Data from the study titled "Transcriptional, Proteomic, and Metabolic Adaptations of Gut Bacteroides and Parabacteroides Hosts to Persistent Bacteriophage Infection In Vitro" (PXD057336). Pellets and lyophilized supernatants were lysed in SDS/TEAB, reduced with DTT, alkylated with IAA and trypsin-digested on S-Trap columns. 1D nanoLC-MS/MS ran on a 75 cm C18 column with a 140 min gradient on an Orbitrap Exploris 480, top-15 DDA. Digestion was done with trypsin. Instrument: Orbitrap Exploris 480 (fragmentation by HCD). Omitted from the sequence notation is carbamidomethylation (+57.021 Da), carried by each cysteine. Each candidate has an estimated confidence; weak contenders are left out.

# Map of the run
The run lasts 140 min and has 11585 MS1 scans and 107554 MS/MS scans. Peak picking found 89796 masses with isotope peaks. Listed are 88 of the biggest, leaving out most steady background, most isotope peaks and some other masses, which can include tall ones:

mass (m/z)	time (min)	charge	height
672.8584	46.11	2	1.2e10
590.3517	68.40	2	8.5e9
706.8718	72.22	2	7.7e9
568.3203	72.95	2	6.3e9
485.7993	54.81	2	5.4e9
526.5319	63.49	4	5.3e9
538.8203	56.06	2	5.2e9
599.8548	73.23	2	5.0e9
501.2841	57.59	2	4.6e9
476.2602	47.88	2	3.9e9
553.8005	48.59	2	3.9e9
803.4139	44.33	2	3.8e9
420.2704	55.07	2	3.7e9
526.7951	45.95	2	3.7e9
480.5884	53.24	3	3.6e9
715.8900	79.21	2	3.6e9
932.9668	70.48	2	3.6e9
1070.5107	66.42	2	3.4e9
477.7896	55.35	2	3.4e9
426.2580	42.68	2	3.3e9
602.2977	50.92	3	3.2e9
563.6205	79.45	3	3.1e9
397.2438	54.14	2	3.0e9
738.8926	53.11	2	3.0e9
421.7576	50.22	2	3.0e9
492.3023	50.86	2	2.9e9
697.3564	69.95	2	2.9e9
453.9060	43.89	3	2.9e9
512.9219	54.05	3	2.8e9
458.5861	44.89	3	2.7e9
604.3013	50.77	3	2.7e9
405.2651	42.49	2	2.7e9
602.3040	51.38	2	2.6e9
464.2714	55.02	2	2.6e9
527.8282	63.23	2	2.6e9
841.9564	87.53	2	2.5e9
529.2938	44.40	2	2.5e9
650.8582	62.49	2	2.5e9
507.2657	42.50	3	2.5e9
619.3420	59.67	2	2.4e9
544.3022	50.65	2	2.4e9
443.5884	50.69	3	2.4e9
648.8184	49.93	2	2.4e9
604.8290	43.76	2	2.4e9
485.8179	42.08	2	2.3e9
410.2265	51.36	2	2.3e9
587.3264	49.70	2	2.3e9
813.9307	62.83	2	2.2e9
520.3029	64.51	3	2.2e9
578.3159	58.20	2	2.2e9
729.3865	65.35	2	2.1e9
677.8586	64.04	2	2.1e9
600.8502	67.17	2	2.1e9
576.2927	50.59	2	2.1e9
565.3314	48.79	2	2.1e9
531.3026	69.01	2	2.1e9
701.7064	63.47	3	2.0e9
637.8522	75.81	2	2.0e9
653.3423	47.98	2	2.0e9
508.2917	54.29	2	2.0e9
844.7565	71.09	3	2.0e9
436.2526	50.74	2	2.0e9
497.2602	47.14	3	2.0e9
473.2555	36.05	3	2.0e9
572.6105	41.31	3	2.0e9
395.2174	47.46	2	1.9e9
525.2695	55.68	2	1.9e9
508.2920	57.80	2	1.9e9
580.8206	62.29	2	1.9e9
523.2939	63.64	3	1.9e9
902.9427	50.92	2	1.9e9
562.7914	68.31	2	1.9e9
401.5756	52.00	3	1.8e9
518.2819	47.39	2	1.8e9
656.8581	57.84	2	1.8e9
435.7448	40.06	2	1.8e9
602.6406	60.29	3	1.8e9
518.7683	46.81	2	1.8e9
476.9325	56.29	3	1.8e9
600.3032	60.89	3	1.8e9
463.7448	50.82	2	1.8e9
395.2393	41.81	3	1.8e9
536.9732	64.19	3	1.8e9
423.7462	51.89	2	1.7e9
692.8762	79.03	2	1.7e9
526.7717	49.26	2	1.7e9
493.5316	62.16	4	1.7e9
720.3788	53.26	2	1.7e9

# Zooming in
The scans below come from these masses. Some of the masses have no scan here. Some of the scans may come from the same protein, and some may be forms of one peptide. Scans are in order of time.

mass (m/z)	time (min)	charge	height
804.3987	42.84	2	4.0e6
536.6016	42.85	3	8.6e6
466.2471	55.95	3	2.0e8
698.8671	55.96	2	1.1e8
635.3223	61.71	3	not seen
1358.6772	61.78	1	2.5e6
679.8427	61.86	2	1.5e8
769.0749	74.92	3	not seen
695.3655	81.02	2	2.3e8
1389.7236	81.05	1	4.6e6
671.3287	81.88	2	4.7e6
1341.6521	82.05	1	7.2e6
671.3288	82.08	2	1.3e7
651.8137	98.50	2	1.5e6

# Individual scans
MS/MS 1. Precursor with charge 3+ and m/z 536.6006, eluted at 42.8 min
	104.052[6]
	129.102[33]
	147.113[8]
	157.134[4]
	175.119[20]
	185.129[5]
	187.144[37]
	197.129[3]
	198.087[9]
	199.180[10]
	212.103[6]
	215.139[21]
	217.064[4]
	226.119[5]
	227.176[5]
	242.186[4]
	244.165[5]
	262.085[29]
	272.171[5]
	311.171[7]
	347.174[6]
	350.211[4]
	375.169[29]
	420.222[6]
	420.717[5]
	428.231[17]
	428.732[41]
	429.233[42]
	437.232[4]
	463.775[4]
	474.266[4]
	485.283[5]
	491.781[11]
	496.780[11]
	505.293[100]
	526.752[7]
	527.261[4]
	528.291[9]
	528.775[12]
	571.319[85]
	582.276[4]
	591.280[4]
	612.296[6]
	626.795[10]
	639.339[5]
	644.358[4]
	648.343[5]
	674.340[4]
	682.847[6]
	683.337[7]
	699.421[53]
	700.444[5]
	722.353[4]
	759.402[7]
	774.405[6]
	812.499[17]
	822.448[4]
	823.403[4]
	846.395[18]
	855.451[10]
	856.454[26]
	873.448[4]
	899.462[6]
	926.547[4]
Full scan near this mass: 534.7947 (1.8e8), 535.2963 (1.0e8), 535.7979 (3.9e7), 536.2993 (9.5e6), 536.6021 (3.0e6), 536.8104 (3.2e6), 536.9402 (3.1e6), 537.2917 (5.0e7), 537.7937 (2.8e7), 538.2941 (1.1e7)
Peak annotations:
ion	m/z
y1	147.11
y7	722.35
y8	823.40
y11^2	526.75
y12^2	591.28
y13^2	626.80
y14^2	683.34
y1-18	129.10
y12-18^2	582.28
y14-18^2	674.34
b6-18	639.34
a2	215.14
immonium M	104.05
Leading candidate: EIIAETGATSGKDMGK
Estimated confidence: 90%
Another precursor seems to contribute: M(+15.99)NIKPLADR (2+), giving y1 175.12, b2 262.09, b3 375.17, y4 474.27, y5 571.32, y7 812.50, b8 899.46, y8 926.55

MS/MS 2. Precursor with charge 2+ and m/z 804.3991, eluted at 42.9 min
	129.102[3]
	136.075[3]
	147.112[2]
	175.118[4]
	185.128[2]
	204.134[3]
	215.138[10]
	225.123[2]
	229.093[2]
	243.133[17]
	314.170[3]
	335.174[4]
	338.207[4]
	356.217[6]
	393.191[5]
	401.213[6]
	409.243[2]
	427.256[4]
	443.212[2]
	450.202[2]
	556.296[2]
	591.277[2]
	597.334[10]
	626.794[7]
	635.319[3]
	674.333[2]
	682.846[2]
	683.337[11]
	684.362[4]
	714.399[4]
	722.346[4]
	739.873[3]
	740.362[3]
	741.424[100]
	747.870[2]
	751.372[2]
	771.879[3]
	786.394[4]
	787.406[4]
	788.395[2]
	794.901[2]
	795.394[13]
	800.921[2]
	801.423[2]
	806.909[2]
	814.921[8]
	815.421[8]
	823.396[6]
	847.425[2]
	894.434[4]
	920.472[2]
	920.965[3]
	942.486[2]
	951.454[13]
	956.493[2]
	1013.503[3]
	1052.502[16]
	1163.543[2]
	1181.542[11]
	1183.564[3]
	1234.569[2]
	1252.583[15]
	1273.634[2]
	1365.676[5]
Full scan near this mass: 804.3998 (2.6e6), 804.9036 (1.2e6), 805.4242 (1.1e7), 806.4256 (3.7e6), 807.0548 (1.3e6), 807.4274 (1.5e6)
The same neutral mass as scan 1, in a different charge state and at about the same time. Recurring here: that scan's y1, y7, y8, y12^2, y13^2 and y14^2.
Peak annotations:
ion	m/z
y1	147.11
y2	204.13
y3	335.17
y4	450.20
y6	635.32
y7	722.35
y8	823.40
y9	894.43
y10	951.45
y11	1052.50
y12	1181.54
y12^2	591.28
y13	1252.58
y13^2	626.79
y14	1365.68
y14^2	683.34
y15^2	739.87
b2	243.13
b3	356.22
b4	427.26
b5	556.30
b13	1273.63
y1-18	129.10
y12-18	1163.54
y13-18	1234.57
y14-18^2	674.33
b2-18	225.12
b3-18	338.21
b4-18	409.24
a2	215.14
precursor-18^2	795.39
int IA	185.13
int IAE	314.17
Leading candidate: EIIAETGATSGKDMGK
Estimated confidence: 99%

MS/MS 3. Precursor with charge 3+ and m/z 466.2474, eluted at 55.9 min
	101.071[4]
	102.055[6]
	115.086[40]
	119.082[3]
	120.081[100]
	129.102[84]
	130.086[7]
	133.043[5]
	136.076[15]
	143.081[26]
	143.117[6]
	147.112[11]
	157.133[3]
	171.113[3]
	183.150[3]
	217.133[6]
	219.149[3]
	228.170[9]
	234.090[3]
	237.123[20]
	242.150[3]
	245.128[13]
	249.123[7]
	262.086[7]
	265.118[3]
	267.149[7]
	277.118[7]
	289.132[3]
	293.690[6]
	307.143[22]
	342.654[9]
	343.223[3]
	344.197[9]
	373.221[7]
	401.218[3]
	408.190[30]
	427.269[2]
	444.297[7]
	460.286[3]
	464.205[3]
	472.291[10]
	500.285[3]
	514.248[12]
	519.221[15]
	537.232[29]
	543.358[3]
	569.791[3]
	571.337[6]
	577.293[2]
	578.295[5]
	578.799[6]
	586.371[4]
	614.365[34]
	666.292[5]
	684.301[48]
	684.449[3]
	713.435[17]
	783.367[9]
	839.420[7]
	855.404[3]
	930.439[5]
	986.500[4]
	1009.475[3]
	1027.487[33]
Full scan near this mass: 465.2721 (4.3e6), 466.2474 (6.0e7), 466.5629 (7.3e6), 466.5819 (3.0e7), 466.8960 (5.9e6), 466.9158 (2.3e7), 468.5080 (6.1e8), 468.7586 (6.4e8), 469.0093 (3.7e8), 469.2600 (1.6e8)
Peak annotations:
ion	m/z
y1	147.11
y2	307.14
y3	408.19
y4	537.23
y5	684.30
y5^2	342.65
y6	783.37
y7	930.44
y8	1027.49
y8^2	514.25
y9^2	578.30
b2	143.08
b3	242.15
b6	614.37
b7	713.44
y1-18	129.10
y1-17	130.09
y2-18	289.13
y4-18	519.22
y5-18	666.29
y8-18	1009.48
a2	115.09
a6	586.37
int AV-28	143.12
int AV	171.11
int PF-28	217.13
int VK	228.17
int TC-28	234.09
int PF	245.13
int FE-28	249.12
int TC	262.09
int FE	277.12
int PFV	344.20
int KPF	373.22
int VKPF	472.29
immonium E	102.06
immonium F	120.08
immonium C(cam)	133.04
y9^2 13C	578.80
Leading candidate: AAVKPFVFETCK
Estimated confidence: 99%

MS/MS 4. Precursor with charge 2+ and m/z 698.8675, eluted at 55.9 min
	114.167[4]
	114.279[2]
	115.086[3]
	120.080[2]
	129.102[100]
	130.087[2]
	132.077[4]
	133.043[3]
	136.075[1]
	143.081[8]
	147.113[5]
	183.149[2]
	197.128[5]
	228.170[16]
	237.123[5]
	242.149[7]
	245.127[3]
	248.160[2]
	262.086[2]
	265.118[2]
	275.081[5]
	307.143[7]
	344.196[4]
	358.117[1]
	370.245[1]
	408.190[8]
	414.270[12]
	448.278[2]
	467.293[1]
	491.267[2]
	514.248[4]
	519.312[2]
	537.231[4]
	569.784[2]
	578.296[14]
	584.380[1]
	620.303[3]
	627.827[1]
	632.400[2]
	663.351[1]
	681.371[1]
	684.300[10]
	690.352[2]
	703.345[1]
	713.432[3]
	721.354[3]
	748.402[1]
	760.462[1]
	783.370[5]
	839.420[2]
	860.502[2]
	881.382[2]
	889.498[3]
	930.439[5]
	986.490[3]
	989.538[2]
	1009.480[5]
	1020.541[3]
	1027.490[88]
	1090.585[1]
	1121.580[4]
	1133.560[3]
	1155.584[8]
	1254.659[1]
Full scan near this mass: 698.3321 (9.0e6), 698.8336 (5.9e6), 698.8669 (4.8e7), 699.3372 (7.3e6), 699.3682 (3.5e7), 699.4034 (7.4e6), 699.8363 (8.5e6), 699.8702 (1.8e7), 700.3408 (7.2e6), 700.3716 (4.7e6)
The same neutral mass as scan 3, at another charge and at about the same time. The peaks in common include that scan's y3, y4, y5, y6, y7, y8, y8^2 and y9^2.
Peak annotations:
ion	m/z
y1	147.11
y2	307.14
y3	408.19
y4	537.23
y5	684.30
y6	783.37
y7	930.44
y8	1027.49
y8^2	514.25
y9	1155.58
y9^2	578.30
y10	1254.66
y10^2	627.83
y11^2	663.35
b2	143.08
b3	242.15
b4	370.25
b5	467.29
b7	713.43
b8	860.50
b9	989.54
b10	1090.59
y1-18	129.10
y1-17	130.09
y8-18	1009.48
y9-17^2	569.78
a2	115.09
precursor-17^2	690.35
int VK	228.17
int PF	245.13
int TC	262.09
int PFV	344.20
int PFVF	491.27
int PFVFE	620.30
int PFVFET	721.35
immonium F	120.08
immonium C(cam)	133.04
Leading candidate: AAVKPFVFETCK
Estimated confidence: 99%
Another precursor seems to contribute: NCTMEQLATVTK (2+), giving y2 248.16, b2 275.08, y4 448.28, y5 519.31, y6 632.40, y8 889.50, y9 1020.54, y10 1121.58

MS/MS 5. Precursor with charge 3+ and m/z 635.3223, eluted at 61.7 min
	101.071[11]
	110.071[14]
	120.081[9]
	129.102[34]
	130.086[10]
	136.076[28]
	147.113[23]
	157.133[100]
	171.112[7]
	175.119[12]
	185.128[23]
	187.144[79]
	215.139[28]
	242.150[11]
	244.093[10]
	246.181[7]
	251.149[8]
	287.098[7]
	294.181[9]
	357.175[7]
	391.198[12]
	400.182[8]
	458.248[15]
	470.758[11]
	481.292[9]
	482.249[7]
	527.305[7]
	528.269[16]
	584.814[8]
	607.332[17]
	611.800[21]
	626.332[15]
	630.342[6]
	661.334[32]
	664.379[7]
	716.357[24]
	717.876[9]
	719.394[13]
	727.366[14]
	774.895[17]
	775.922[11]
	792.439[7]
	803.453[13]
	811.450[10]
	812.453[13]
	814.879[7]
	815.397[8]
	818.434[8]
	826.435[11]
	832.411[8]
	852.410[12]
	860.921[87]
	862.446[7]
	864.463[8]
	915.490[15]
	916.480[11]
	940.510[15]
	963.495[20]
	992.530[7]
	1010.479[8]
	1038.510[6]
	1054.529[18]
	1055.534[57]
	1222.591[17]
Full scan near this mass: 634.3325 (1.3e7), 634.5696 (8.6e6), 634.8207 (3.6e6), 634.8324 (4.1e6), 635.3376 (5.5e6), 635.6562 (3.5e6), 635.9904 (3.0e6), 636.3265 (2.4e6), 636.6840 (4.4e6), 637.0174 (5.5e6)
Peak annotations:
ion	m/z
y1	175.12
y6	727.37
y7	826.44
y8	963.50
y8^2	482.25
y10	1222.59
y10^2	611.80
y11^2	661.33
y12^2	717.88
y13^2	774.90
b2	185.13
b3	242.15
b7-18	664.38
a2	157.13
immonium H	110.07
Leading candidate: AIGNNLVCVHVNHGLMR
Estimated confidence: 90%

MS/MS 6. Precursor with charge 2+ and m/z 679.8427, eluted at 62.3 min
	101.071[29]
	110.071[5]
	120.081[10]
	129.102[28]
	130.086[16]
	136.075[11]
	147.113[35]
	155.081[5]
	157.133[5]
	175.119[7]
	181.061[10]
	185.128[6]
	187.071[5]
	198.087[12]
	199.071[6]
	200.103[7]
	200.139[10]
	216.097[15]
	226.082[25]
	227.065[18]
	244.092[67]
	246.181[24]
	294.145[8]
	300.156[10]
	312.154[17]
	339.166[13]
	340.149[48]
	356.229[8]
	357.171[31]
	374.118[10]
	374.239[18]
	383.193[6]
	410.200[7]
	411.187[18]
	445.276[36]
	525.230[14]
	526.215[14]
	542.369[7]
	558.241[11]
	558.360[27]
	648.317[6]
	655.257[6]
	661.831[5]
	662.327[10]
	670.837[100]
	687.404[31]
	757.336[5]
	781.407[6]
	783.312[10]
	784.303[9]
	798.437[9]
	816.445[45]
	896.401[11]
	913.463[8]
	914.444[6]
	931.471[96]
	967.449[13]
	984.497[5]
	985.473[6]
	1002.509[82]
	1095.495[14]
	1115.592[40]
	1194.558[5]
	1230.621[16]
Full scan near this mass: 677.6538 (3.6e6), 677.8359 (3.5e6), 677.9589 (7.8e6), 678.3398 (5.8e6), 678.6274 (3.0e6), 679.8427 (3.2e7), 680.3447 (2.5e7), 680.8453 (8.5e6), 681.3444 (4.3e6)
Peak annotations:
ion	m/z
y1	147.11
y2	246.18
y3	374.24
y4	445.28
y5	558.36
y6	687.40
y7	816.45
y8	931.47
y9	1002.51
y10	1115.59
y11	1230.62
b2	244.09
y1-18	129.10
y1-17	130.09
y3-18	356.23
y7-18	798.44
y8-18	913.46
y8-17	914.44
y9-18	984.50
y9-17	985.47
b2-18	226.08
b2-17	227.07
b3-18	339.17
b3-17	340.15
b4-18	410.20
b4-17	411.19
b5-18	525.23
b5-17	526.22
b6-17	655.26
b7-18	783.31
b7-17	784.30
b8-18	896.40
b10-18	1095.50
b11-18	1194.56
a1	101.07
a2	216.10
precursor-18^2	670.84
int LA-28	157.13
int LA	185.13
int AD	187.07
int AQ	200.10
int DLA	300.16
int DEE	374.12
Leading candidate: QDLADEELAQVK
Estimated confidence: 99%

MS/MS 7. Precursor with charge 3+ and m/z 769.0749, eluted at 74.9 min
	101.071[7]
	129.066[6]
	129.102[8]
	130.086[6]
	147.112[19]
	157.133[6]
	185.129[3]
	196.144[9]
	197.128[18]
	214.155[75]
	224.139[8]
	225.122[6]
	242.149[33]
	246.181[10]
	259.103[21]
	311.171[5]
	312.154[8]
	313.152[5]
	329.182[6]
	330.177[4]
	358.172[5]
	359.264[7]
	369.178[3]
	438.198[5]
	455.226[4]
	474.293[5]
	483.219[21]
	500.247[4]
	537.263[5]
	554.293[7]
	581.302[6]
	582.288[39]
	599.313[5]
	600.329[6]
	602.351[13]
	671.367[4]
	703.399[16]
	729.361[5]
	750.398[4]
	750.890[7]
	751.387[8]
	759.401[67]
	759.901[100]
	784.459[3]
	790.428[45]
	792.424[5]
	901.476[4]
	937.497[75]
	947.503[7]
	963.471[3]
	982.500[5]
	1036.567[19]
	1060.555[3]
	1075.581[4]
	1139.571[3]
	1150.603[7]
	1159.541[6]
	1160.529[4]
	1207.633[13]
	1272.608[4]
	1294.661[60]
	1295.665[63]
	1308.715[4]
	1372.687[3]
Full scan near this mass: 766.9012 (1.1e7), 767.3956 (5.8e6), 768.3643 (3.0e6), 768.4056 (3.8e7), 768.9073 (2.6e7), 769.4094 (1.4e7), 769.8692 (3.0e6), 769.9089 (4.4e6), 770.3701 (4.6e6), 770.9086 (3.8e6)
Peak annotations: none made
Leading candidate: unknown

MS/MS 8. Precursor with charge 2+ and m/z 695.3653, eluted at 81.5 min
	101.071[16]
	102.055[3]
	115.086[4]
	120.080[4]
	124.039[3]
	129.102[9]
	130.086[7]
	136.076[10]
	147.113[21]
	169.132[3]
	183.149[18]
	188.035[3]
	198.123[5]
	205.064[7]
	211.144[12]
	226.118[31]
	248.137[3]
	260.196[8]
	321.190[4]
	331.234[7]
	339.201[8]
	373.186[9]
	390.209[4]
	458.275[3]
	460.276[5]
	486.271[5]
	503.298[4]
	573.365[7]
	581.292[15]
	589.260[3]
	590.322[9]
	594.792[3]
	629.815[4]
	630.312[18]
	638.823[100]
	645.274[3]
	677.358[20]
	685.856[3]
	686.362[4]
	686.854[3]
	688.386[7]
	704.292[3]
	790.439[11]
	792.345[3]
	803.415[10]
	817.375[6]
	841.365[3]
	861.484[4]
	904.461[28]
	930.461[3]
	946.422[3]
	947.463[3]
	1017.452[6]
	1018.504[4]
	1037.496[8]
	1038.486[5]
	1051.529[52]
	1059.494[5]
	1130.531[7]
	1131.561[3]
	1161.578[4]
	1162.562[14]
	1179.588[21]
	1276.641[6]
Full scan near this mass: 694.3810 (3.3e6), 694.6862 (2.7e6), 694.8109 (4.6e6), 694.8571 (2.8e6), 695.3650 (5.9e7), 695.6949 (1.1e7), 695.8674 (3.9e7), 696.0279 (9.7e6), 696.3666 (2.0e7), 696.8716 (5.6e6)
Peak annotations:
ion	m/z
y1	147.11
y2	260.20
y3	331.23
y4	460.28
y5	573.37
y6	688.39
y7	803.42
y8	904.46
y9	1051.53
y10	1179.59
y11	1276.64
y11^2	638.82
b2	211.14
b3	339.20
b4	486.27
b7	817.38
b8	930.46
b9	1059.49
b10	1130.53
y1-18	129.10
y1-17	130.09
y10-18	1161.58
y10-17	1162.56
y10-18^2	581.29
y11-18^2	629.82
y11-17^2	630.31
b3-18	321.19
a2	183.15
a4	458.28
precursor-18^2	686.36
precursor-17^2	686.85
int PQ-28	198.12
int PQ	226.12
int PQF	373.19
int PQFTD	589.26
int PQFTDD	704.29
immonium Q	101.07
immonium E	102.06
immonium F	120.08
Leading candidate: LPQFTDDIEAIK
Estimated confidence: 99%

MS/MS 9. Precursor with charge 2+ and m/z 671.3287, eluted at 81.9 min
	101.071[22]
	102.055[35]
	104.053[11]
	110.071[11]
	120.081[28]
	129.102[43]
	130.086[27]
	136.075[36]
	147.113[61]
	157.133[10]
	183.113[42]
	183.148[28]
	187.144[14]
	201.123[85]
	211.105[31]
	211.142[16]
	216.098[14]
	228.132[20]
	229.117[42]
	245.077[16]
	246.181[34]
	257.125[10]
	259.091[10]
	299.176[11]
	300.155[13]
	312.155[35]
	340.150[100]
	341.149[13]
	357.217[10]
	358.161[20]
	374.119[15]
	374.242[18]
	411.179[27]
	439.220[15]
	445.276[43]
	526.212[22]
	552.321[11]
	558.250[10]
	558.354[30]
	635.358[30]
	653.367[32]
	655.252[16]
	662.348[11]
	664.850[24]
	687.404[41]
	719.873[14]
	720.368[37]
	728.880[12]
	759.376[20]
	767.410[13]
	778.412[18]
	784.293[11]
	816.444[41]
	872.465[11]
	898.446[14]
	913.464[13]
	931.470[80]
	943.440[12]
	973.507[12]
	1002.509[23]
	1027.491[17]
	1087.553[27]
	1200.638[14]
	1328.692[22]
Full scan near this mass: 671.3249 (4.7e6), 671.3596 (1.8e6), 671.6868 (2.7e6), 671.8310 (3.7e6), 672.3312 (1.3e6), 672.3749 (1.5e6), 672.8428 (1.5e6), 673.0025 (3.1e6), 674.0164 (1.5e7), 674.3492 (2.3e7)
Compared with scan 6, this peptide measures about 17.03 Da lighter. The peaks in common include that scan's y2, y3, y4, y5, y6, y7, y8 and y9.
Peak annotations:
ion	m/z
y1	147.11
y2	246.18
y3	374.24
y4	445.28
y5	558.35
y6	687.40
y7	816.44
y8	931.47
y9	1002.51
b3	340.15
b5	526.21
b6	655.25
b7	784.29
y1-18	129.10
y1-17	130.09
y3-17	357.22
y8-18	913.46
a3	312.16
int DLA	300.16
int DEE	374.12
immonium Q	101.07
immonium E	102.06
Leading candidate: (-17.03)-QDLADEELAQVK
Estimated confidence: 99%

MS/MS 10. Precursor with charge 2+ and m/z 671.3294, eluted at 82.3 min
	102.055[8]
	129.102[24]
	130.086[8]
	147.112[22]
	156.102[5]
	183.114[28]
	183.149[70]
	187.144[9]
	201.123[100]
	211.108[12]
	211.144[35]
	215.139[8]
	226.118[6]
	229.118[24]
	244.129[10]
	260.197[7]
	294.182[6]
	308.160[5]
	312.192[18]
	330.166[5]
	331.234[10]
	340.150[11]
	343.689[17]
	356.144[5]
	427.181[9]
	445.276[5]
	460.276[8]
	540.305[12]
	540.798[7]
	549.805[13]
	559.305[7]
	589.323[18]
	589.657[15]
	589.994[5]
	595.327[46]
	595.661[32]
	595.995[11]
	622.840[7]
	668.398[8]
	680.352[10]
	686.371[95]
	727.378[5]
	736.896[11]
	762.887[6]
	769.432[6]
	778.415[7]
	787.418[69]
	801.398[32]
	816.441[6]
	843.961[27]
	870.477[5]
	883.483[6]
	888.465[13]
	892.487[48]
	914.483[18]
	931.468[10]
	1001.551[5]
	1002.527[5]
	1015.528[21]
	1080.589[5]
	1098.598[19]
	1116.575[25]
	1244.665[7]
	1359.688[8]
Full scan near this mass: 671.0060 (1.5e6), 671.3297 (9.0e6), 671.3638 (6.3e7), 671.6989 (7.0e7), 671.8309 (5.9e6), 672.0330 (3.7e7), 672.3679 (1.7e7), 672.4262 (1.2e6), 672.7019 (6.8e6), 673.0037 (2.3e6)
Same precursor as scan 9 and at about the same time. Shared peaks include scan 9's b3, y1, y4, y7 and y8.
Peak annotations:
ion	m/z
y1	147.11
y4	445.28
y7	816.44
y8	931.47
b3	340.15
y1-18	129.10
y1-17	130.09
immonium E	102.06
Leading candidate: (-17.03)-QDLADEELAQVK
Estimated confidence: 90%
Another precursor seems to contribute: EVPLTLDKTTLDPEEALK (3+), giving b2 229.12, y2 260.20, y3 331.23, y4 460.28, b5 540.31, y6 686.37, y7 801.40, y8 914.48, y9 1015.53, b10 1098.60, y10 1116.58, y11 1244.67, y12 1359.69

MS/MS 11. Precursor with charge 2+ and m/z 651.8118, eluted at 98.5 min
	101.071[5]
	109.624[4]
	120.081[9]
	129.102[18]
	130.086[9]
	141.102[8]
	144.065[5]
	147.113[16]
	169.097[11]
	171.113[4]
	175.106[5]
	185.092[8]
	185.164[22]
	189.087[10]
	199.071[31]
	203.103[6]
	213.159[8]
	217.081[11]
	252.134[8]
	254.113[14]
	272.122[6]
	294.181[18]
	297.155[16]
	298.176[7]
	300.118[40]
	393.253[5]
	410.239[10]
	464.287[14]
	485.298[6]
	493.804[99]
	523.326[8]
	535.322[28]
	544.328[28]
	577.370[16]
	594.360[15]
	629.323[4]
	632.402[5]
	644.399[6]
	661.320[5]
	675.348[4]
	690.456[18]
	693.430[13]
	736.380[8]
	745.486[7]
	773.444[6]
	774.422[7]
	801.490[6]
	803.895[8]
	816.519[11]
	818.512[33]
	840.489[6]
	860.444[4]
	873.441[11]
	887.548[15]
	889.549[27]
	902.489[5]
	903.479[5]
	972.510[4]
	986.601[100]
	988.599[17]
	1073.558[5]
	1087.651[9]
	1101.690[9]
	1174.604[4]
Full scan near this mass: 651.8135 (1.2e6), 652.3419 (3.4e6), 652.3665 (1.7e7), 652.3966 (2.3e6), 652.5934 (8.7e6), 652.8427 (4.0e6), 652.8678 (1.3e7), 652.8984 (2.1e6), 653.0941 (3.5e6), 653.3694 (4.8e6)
Peak annotations:
ion	m/z
y1	147.11
y6	644.40
y7	773.44
y8	902.49
y1-18	129.10
y1-17	130.09
immonium Q	101.07
Leading candidate: (-17.03)-QMSAEELEAALK
Estimated confidence: 90%
Another precursor seems to contribute: DTTPAQIIAVFK (2+), giving b2 217.08, y2 294.18, y3 393.25, y4 464.29, y5 577.37, y6 690.46, y7 818.51, y8 889.55, y9 986.60, y10 1087.65

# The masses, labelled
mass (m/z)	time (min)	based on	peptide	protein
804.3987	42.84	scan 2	EIIAETGATSGKDMGK	GatB/YqeY domain-containing protein (A0A3E4KP73)
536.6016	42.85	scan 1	EIIAETGATSGKDMGK	GatB/YqeY domain-containing protein (A0A3E4KP73)
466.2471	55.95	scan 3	AAVKPFVFETCK	GMP synthase (glutamine-hydrolyzing) (A0A414KX79)
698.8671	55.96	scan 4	AAVKPFVFETCK	GMP synthase (glutamine-hydrolyzing) (A0A414KX79)
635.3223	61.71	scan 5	AIGNNLVCVHVNHGLMR	a variant or close relative of GMP synthase (glutamine-hydrolyzing) (A0A414KX79)
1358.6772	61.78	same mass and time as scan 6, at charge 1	QDLADEELAQVK	GatB/YqeY domain-containing protein (A0A3E4KP73)
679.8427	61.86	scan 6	QDLADEELAQVK	GatB/YqeY domain-containing protein (A0A3E4KP73)
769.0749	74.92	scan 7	unassigned	-
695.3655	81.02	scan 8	LPQFTDDIEAIK	GMP synthase (glutamine-hydrolyzing) (A0A414KX79)
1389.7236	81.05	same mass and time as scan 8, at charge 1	LPQFTDDIEAIK	GMP synthase (glutamine-hydrolyzing) (A0A414KX79)
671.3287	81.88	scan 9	(-17.03)-QDLADEELAQVK	GatB/YqeY domain-containing protein (A0A3E4KP73)
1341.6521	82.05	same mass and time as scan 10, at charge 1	(-17.03)-QDLADEELAQVK	GatB/YqeY domain-containing protein (A0A3E4KP73)
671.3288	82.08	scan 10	(-17.03)-QDLADEELAQVK	GatB/YqeY domain-containing protein (A0A3E4KP73)
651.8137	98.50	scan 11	(-17.03)-QMSAEELEAALK	GatB/YqeY domain-containing protein (A0A3E4KP73)

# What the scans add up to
- Scans 1, 2, 6, 9, 10 and 11: 3 peptides of GatB/YqeY domain-containing protein (DW712_08140, A0A3E4KP73, Bacteroides intestinalis). These scans cover residues 75-86 and 95-122 of its 149 residues.
- Scans 3, 4, 5 and 8: 3 peptides of GMP synthase (glutamine-hydrolyzing) (DW712_23955, A0A414KX79, Bacteroides intestinalis) or of its close relatives.